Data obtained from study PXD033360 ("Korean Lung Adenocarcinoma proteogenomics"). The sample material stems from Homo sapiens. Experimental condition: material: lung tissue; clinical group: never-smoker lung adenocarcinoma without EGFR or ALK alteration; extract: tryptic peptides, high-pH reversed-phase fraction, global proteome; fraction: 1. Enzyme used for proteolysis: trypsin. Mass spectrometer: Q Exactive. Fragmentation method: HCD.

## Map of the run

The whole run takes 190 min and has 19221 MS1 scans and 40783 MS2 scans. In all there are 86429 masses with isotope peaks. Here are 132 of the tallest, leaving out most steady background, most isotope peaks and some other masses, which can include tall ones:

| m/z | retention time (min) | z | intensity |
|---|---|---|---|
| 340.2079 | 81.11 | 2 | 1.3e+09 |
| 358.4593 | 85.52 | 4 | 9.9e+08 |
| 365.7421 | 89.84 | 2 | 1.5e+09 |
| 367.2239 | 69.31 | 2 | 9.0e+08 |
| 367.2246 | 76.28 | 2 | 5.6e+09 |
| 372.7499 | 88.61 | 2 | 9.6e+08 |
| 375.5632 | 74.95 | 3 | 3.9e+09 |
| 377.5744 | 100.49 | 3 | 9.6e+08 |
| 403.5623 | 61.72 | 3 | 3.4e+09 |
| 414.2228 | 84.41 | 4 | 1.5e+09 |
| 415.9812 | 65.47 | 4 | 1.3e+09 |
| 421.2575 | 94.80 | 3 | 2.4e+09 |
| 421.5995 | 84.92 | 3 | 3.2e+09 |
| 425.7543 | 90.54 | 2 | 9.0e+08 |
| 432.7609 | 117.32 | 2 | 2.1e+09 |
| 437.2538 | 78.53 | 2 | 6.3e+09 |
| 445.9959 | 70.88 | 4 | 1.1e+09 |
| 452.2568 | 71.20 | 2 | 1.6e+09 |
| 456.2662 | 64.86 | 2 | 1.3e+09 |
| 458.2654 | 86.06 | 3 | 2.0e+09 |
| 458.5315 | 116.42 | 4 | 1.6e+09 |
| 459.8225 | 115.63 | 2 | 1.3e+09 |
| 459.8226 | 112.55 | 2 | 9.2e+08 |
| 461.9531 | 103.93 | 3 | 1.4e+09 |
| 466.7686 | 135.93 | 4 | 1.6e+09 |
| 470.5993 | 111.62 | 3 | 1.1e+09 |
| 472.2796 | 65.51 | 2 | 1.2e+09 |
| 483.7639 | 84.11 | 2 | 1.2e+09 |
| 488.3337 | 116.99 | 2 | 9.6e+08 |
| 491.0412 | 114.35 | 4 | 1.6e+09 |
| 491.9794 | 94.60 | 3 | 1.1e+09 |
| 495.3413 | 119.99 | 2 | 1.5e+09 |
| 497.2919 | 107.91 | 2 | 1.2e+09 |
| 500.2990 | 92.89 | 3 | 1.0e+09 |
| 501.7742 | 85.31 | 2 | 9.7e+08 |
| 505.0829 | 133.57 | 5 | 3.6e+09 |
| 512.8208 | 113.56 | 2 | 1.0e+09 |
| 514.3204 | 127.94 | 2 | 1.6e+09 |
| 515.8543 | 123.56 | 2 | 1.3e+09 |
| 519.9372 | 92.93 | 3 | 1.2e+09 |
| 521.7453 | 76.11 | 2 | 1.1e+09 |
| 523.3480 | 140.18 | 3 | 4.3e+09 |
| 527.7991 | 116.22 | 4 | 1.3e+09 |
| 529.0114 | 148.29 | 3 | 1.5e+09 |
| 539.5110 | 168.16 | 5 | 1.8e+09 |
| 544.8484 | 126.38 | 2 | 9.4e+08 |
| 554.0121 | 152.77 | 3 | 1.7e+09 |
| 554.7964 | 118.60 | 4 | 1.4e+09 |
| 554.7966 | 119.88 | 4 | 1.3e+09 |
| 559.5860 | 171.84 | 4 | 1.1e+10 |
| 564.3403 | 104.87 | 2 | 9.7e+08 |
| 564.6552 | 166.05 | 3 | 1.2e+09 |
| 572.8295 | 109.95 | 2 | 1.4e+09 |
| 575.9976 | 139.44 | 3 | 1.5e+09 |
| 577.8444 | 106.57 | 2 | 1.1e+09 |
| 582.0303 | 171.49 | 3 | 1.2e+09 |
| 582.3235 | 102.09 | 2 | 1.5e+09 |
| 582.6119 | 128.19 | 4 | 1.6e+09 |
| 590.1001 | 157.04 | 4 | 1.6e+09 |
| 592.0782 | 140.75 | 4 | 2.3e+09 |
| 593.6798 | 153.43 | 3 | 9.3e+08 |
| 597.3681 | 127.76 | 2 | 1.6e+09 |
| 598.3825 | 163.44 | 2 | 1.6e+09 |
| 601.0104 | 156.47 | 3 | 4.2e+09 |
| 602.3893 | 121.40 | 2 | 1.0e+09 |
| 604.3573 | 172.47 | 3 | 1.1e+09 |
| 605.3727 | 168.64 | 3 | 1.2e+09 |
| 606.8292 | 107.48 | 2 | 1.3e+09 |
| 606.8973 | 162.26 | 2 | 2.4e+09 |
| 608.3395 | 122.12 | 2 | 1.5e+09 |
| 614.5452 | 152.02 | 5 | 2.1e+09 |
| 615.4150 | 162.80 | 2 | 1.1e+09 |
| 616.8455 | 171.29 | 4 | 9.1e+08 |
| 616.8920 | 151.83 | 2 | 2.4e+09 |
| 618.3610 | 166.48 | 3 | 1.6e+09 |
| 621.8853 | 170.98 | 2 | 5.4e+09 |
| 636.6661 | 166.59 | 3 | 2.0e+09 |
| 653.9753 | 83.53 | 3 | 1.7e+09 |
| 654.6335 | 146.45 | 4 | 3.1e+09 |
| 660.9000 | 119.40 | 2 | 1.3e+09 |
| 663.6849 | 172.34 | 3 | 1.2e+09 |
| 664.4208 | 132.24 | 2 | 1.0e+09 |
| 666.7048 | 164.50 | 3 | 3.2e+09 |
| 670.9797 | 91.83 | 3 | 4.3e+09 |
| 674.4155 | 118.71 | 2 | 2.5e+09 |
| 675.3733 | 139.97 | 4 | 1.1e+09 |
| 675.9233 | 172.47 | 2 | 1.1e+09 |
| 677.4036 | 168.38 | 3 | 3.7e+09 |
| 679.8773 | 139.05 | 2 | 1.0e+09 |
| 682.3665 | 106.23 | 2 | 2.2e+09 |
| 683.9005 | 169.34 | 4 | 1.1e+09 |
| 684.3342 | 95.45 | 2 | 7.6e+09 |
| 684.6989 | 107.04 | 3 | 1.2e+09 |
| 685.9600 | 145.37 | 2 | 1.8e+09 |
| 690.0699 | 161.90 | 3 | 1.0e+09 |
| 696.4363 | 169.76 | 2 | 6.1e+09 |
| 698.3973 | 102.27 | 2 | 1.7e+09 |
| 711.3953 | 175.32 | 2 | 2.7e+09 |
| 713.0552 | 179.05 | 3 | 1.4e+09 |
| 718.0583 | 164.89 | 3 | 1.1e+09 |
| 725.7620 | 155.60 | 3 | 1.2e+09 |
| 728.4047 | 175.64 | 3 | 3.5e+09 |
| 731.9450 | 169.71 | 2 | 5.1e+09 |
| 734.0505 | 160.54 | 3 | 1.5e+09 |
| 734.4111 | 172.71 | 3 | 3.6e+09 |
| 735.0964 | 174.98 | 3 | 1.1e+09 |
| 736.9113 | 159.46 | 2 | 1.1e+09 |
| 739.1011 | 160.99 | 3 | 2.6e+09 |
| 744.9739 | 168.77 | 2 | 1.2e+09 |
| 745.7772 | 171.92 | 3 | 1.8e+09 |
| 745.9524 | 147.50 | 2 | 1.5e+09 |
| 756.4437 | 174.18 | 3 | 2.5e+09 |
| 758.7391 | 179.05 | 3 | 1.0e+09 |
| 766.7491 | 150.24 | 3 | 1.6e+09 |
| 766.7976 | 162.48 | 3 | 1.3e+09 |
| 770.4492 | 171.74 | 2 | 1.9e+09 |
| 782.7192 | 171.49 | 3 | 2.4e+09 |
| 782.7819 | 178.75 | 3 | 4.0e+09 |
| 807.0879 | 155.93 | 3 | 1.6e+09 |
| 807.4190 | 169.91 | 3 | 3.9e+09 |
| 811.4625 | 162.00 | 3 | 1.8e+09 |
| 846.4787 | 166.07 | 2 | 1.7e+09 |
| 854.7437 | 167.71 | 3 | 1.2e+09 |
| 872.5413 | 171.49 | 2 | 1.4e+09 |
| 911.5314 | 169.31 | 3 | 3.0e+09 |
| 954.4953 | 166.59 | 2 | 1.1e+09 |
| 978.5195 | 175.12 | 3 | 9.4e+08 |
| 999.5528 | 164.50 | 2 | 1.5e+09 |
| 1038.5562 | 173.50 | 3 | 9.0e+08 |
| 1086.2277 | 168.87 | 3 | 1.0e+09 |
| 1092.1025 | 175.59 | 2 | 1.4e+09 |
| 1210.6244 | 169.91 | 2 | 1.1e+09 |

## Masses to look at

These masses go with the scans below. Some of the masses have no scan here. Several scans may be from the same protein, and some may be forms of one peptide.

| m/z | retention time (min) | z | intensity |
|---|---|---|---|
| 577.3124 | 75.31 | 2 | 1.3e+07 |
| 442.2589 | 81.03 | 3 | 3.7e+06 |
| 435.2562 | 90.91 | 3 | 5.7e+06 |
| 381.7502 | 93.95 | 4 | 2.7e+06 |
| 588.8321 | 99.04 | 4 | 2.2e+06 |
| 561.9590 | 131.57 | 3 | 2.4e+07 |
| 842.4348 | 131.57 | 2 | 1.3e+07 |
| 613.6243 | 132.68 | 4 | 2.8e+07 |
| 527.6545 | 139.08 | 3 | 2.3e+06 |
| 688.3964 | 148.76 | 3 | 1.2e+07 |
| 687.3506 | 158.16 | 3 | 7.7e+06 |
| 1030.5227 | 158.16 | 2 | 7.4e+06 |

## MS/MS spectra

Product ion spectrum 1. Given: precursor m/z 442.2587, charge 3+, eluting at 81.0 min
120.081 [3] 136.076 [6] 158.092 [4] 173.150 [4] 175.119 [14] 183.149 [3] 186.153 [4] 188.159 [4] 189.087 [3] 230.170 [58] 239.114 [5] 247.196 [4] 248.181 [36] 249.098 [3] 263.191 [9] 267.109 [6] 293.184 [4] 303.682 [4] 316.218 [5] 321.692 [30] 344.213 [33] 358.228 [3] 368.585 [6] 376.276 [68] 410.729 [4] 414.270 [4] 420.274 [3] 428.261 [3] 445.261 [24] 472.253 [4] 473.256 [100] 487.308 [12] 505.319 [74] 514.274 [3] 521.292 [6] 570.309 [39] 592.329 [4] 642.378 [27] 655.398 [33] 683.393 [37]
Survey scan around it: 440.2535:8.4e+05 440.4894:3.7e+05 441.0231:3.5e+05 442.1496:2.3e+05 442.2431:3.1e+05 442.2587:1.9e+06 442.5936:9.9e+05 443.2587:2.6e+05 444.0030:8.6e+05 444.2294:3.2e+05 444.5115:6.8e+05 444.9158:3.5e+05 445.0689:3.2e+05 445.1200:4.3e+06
Match: [+229.1629]-NEPLHEK[+229.1629], 0.99
Source protein: Leiomodin-1 (LMOD1, P29536)
Matched peaks: b2 (473.256), y2 (505.319), y1 (376.276), cleaved tag (230.170), b3 (570.309), b4 (683.393), b1 (344.213), a4 (655.398), y3(2+) (321.692), y3 (642.378), a2 (445.261), y2-18 (487.308), int. HE (267.109), int. HE-28 (239.114), a1 (316.218), b5(2+) (410.729), int. HE-18 (249.098)

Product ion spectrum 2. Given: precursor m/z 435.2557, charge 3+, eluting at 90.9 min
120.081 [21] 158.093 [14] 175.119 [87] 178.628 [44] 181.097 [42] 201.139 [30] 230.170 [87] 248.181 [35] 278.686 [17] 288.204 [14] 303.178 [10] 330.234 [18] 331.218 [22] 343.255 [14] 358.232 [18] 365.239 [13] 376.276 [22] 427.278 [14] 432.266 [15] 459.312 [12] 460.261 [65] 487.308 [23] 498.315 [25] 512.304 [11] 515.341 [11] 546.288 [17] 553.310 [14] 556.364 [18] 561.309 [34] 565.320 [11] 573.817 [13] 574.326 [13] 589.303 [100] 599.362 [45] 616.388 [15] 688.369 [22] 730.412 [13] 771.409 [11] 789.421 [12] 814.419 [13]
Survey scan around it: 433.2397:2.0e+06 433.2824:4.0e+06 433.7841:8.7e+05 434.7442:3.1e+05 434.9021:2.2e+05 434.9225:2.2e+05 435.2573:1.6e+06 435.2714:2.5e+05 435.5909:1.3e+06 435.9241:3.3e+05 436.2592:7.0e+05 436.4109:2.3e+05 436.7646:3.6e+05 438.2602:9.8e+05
Match: [+229.1629]-TEEVTALRR, 0.99
Source protein: Kinesin-like protein KIF21A (KIF21A, Q7Z4S6)
Matched peaks: b3 (589.303), y1 (175.119), cleaved tag (230.170), b2 (460.261), y5-17 (599.362), a3 (561.309), y4-17 (498.315), b4 (688.369), b1 (331.218), y6(2+) (358.232), a2 (432.266), y5 (616.388), y1-17 (158.093), y3-17 (427.278), b5 (789.421), y4 (515.341), b8(2+) (565.320), b5-18 (771.409)

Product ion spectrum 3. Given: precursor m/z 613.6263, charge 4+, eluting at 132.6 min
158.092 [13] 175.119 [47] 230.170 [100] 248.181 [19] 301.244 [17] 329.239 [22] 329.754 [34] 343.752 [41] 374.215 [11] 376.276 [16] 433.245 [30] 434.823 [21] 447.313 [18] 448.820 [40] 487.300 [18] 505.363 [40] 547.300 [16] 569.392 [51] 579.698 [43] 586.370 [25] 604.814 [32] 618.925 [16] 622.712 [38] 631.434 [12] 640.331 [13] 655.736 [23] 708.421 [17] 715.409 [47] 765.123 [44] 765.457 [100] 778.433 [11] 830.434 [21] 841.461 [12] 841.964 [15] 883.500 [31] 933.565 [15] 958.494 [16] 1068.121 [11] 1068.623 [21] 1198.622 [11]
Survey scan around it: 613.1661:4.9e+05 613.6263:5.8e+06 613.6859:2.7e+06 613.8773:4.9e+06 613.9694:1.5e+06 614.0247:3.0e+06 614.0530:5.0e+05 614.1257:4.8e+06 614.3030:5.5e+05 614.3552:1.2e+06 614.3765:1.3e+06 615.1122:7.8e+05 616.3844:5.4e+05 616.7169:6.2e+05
Match: [+229.1629]-VK[+229.1629]PLLQVTRQDEVLQAR, 0.99
Source protein: Myosin-14 (MYH14, Q7Z406)
Matched peaks: cleaved tag (230.170), b6(2+) (569.392), y1 (175.119), y6 (715.409), b11(3+) (579.698), b2(2+) (343.752), b4(2+) (448.820), b5(2+) (505.363), b12(3+) (622.712), y15(2+) (883.500), y5 (586.370), b13(3+) (655.736), b1 (329.239), y7 (830.434), y4 (487.300), a1 (301.244), y16(3+) (708.421), y8 (958.494), b7(2+) (618.925), b12(2+) (933.565), y1-17 (158.092), y13(2+) (778.433), y3 (374.215), y10-17 (1198.622)

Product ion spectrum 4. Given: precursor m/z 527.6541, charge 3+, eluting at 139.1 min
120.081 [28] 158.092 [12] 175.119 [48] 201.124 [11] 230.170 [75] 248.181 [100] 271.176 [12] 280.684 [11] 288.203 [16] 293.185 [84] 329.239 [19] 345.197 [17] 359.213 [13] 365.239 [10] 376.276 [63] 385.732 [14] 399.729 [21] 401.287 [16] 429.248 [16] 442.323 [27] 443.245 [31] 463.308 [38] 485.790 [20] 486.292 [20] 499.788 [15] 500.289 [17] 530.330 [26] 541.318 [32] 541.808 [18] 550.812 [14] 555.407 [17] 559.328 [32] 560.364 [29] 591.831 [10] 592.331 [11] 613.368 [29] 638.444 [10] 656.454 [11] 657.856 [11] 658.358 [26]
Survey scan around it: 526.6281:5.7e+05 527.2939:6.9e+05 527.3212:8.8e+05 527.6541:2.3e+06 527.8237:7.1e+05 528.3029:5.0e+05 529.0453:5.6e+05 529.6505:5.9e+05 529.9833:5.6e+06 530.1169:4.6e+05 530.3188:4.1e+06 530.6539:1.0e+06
Match: [+229.1629]-ELSPPPGLPSK[+229.1629] at M+1, 0.99
Source protein: Kinesin-like protein KIF21A (KIF21A, Q7Z4S6)
Matched peaks: cleaved tag (230.170), y1 (376.276), y2 (463.308), b3 (559.328), b3-18 (541.318), y3 (560.364), b1 (359.213), y3(2+) (280.684)

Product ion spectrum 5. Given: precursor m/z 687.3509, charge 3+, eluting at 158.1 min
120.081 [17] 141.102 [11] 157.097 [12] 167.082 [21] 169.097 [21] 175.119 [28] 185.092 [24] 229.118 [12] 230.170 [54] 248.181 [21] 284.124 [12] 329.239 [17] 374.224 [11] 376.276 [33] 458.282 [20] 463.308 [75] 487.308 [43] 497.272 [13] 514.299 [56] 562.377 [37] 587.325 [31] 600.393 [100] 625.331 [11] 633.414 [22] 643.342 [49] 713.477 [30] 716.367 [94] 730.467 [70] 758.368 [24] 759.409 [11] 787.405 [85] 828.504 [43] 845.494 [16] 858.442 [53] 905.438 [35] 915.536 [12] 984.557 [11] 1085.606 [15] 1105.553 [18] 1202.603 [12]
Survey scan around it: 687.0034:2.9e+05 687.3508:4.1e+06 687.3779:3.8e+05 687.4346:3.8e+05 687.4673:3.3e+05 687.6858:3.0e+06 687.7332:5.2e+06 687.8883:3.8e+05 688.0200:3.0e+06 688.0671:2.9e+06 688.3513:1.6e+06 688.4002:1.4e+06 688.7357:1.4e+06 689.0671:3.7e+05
Match: [+229.1629]-VEEEAAPSIFDEPLER, 0.99
Source protein: Leiomodin-1 (LMOD1, P29536)
Matched peaks: b4 (716.367), b5 (787.405), y4 (514.299), cleaved tag (230.170), b6 (858.442), y5 (643.342), y7 (905.438), b3 (587.325), y1 (175.119), int. PS (185.092), y6 (758.368), int. PS-18 (167.082), int. AP (169.097), b2 (458.282), y9 (1105.553), F immonium (120.081), b1 (329.239), y4-17 (497.272), int. PS-28 (157.097), y10 (1202.603), a5 (759.409), y5-18 (625.331), int. AP-28 (141.102)
Looks chimeric with: [+229.1629]-GSLLIDSSTIDPAVSK[+229.1629], 3+, precursor 687.73. Ions: b2 (374.224), y1 (376.276), y2 (463.308), b3 (487.308), y3 (562.377), b4 (600.393), y4 (633.414), b5 (713.477), y5 (730.467), b6 (828.504), y6 (845.494), b7 (915.536)

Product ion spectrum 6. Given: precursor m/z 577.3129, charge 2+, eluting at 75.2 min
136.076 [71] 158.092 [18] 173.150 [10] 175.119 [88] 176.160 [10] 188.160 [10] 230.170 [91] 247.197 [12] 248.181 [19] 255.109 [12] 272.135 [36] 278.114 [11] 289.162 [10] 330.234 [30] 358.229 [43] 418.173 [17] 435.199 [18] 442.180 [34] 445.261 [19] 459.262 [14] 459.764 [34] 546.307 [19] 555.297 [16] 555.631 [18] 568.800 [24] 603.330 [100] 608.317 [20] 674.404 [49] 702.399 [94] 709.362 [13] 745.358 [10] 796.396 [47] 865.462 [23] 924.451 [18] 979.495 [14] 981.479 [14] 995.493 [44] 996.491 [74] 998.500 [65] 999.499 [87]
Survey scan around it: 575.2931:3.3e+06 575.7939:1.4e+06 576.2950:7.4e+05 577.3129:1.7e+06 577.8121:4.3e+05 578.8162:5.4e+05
Match: [+229.1629]-QSTGVYNR, 0.99
Source protein: Leiomodin-1 (LMOD1, P29536)
Matched peaks: b4 (603.330), b5 (702.399), cleaved tag (230.170), y1 (175.119), Y immonium (136.076), a5 (674.404), y7 (796.396), b1 (358.229), y2-17 (272.135), a1 (330.234), p-17(2+) (568.800), b6 (865.462), y5 (608.317), b3 (546.307), b2 (445.261), y1-17 (158.092), y3-17 (435.199), y6 (709.362), int. YN (278.114), y2 (289.162)

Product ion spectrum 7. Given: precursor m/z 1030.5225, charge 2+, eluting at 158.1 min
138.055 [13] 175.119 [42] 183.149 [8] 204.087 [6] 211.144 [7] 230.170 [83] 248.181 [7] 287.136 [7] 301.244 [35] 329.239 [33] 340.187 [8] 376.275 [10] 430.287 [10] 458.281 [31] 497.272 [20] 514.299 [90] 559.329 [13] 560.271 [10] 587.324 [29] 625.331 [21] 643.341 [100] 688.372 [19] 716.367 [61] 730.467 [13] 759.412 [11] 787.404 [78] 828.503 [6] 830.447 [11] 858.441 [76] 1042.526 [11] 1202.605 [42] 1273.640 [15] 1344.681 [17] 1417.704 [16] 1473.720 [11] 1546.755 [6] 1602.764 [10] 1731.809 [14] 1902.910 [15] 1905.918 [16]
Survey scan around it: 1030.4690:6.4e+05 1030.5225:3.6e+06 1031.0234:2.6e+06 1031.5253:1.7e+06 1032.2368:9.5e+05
Same neutral mass as scan 5, at another charge and at about the same time. The peaks in common include scan 5's b3, b4, b5, b6, y1, y4, y5 and y10.
Match: [+229.1629]-VEEEAAPSIFDEPLER, 0.99
Source protein: Leiomodin-1 (LMOD1, P29536)
Matched peaks: y5 (643.341), y4 (514.299), cleaved tag (230.170), b5 (787.404), b6 (858.441), b4 (716.367), y1 (175.119), y10 (1202.605), a1 (301.244), b1 (329.239), b2 (458.281), b3 (587.324), y5-18 (625.331), y4-17 (497.272), a4 (688.372), y12 (1344.681), b11 (1417.704), y11 (1273.640), y15 (1731.809), a3 (559.329), y13 (1473.720), a6 (830.447), b8 (1042.526), a5 (759.412), int. PSIFD (560.271), a2 (430.287), y14 (1602.764), int. PL-28 (183.149), int. EPL (340.187), int. PL (211.144), y2-17 (287.136), b12 (1546.755)

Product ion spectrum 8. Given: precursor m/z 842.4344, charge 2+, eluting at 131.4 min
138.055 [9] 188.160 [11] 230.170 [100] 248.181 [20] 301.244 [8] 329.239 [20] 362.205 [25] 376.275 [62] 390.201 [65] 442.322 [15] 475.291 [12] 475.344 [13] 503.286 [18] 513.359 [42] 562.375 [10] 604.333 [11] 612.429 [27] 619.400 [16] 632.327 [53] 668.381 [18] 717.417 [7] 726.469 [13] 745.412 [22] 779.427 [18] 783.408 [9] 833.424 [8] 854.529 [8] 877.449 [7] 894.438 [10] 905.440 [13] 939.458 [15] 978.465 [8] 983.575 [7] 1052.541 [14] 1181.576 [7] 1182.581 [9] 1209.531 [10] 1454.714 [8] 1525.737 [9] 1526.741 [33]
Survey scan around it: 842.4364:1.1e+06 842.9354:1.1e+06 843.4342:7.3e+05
Match: [+229.1629]-C[+57.0215]IELC[+57.0215]C[+57.0215]GSVK[+229.1629], 0.99
Source protein: Sodium/potassium-transporting ATPase subunit alpha-1 (ATP1A1, P05023)
Matched peaks: cleaved tag (230.170), b1 (390.201), y1 (376.275), b3 (632.327), a1 (362.205), b4 (745.412), y5 (779.427), b2 (503.286), y4 (619.400), y6 (939.458), y7 (1052.541), b5 (905.440), y2 (475.344), a2 (475.291), a3 (604.333), b8 (1209.531), y3 (562.375), y8 13C (1182.581), p-18(2+) (833.424), a5 (877.449), a4 (717.417), y8 (1181.576)

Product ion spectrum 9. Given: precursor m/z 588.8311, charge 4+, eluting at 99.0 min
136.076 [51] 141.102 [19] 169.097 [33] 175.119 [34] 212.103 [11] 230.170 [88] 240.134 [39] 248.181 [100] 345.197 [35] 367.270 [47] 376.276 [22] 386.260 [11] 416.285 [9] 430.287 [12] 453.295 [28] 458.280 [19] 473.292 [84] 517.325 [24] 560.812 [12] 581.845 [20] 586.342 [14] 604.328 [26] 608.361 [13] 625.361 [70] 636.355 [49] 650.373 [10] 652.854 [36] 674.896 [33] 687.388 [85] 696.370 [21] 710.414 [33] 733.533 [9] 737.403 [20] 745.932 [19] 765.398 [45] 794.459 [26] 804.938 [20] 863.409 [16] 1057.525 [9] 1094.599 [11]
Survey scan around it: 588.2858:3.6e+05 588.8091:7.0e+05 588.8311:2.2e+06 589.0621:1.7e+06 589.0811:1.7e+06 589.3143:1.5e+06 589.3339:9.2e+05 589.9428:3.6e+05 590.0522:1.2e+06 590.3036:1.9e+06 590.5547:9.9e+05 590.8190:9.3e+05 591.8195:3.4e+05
Match: DK[+229.1629]YEPAAVSEQGDK[+229.1629]K[+229.1629], 0.99
Source protein: Sodium/potassium-transporting ATPase subunit alpha-1 (ATP1A1, P05023)
Matched peaks: cleaved tag (230.170), b2 (473.292), y7(2+) (625.361), Y immonium (136.076), b3 (636.355), y2(2+) (367.270), b4 (765.398), int. PAA (240.134), y9(2+) (710.414), y8(2+) (674.896), int. PA (169.097), y4(2+) (453.295), y11(2+) (794.459), y5(2+) (517.325), y1 (376.276), y6(2+) (581.845), a4 (737.403), y10(2+) (745.932), int. PA-28 (141.102), a3 (608.361), int. K[+229.1629]YE (650.373), y2 (733.533)

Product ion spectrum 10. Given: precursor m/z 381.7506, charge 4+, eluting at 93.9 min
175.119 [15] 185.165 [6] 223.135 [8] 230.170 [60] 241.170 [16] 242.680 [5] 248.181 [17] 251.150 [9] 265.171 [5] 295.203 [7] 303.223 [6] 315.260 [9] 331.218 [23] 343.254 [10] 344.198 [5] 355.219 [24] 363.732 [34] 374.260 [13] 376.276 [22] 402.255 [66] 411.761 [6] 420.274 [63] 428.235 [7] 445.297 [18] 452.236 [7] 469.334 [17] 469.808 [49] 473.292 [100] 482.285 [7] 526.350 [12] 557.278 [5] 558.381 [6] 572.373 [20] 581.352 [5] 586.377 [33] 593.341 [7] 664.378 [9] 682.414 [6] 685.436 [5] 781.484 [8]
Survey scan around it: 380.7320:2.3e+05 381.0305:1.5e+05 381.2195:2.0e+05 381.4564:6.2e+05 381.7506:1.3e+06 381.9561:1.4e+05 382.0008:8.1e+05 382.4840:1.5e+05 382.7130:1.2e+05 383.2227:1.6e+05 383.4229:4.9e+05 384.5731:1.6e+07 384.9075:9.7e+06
Match: [+229.1629]-TAALVLHGRK[+229.1629], 0.99
Source protein: Protein FAM114A2 (FAM114A2, Q9NRY5)
Matched peaks: b3 (473.292), b2 (402.255), y5(2+) (420.274), cleaved tag (230.170), y6(2+) (469.808), y4(2+) (363.732), b4 (586.377), y4-17(2+) (355.219), b1 (331.218), y1 (376.276), y3-17 (572.373), a3 (445.297), a2 (374.260), y7(2+) (526.350), int. LH (251.150), y3(2+) (295.203), y5-17(2+) (411.761), a1 (303.223), a4 (558.381)

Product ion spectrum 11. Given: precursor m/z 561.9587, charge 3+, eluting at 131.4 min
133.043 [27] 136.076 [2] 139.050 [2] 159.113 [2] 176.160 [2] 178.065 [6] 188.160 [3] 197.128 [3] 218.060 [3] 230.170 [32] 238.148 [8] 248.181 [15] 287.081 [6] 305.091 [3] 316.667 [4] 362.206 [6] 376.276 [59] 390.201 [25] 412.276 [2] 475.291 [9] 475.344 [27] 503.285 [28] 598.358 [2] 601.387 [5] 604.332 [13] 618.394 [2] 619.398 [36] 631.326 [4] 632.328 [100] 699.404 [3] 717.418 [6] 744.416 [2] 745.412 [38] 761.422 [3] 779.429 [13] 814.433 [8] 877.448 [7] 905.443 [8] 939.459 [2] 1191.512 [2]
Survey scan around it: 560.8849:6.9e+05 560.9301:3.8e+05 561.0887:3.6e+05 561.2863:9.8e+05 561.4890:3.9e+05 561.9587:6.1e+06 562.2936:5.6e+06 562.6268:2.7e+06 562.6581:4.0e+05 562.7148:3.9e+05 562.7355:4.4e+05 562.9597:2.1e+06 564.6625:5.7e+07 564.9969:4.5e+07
The same neutral mass as scan 8, at another charge and at about the same time. The peaks in common include that scan's b3, b4, b5, y1, y2, y4, y5 and y6.
Match: [+229.1629]-C[+57.0215]IELC[+57.0215]C[+57.0215]GSVK[+229.1629], 0.99
Source protein: Sodium/potassium-transporting ATPase subunit alpha-1 (ATP1A1, P05023)
Matched peaks: b3 (632.328), y1 (376.276), b4 (745.412), y4 (619.398), cleaved tag (230.170), b2 (503.285), C(cam) immonium (133.043), y2 (475.344), b1 (390.201), a3 (604.332), y5 (779.429), a2 (475.291), b5 (905.443), a5 (877.448), int. C[+57.0215]GS-18 (287.081), a4 (717.418), a1 (362.206), y4-18 (601.387), int. C[+57.0215]G (218.060), y5-18 (761.422), int. C[+57.0215]GS (305.091), b8-18 (1191.512), y6 (939.459)

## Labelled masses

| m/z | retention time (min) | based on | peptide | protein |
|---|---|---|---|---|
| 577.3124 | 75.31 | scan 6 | [+229.1629]-QSTGVYNR | LMOD1 |
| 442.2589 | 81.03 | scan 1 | [+229.1629]-NEPLHEK[+229.1629] | LMOD1 |
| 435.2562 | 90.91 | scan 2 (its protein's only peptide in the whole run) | [+229.1629]-TEEVTALRR | KIF21A (rests on one peptide) |
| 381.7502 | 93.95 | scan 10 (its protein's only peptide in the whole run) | [+229.1629]-TAALVLHGRK[+229.1629] | FAM114A2 (rests on one peptide) |
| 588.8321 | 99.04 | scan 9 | DK[+229.1629]YEPAAVSEQGDK[+229.1629]K[+229.1629] | ATP1A1 |
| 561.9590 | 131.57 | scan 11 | [+229.1629]-C[+57.0215]IELC[+57.0215]C[+57.0215]GSVK[+229.1629] | ATP1A1 |
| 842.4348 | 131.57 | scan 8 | [+229.1629]-C[+57.0215]IELC[+57.0215]C[+57.0215]GSVK[+229.1629] | ATP1A1 |
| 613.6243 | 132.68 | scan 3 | [+229.1629]-VK[+229.1629]PLLQVTRQDEVLQAR | MYH14 |
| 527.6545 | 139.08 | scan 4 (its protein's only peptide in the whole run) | [+229.1629]-ELSPPPGLPSK[+229.1629] at M+1 | KIF21A (rests on one peptide) |
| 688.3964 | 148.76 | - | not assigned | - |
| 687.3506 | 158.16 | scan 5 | [+229.1629]-VEEEAAPSIFDEPLER | LMOD1 |
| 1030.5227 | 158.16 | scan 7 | [+229.1629]-VEEEAAPSIFDEPLER | LMOD1 |

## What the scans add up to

- Scans 1, 5, 6 and 7: 3 peptides of Leiomodin-1 (LMOD1, P29536). These scans cover residues 58-65, 274-280 and 309-324 of its 600 residues.
- Scans 2 and 4: 2 peptides of Kinesin-like protein KIF21A (KIF21A, Q7Z4S6). These scans cover residues 827-835 and 1210-1220 of its 1674 residues.
- Scans 8, 9 and 11: 2 peptides of Sodium/potassium-transporting ATPase subunit alpha-1 (ATP1A1, P05023). These scans cover residues 8-22 and 459-468 of its 1023 residues.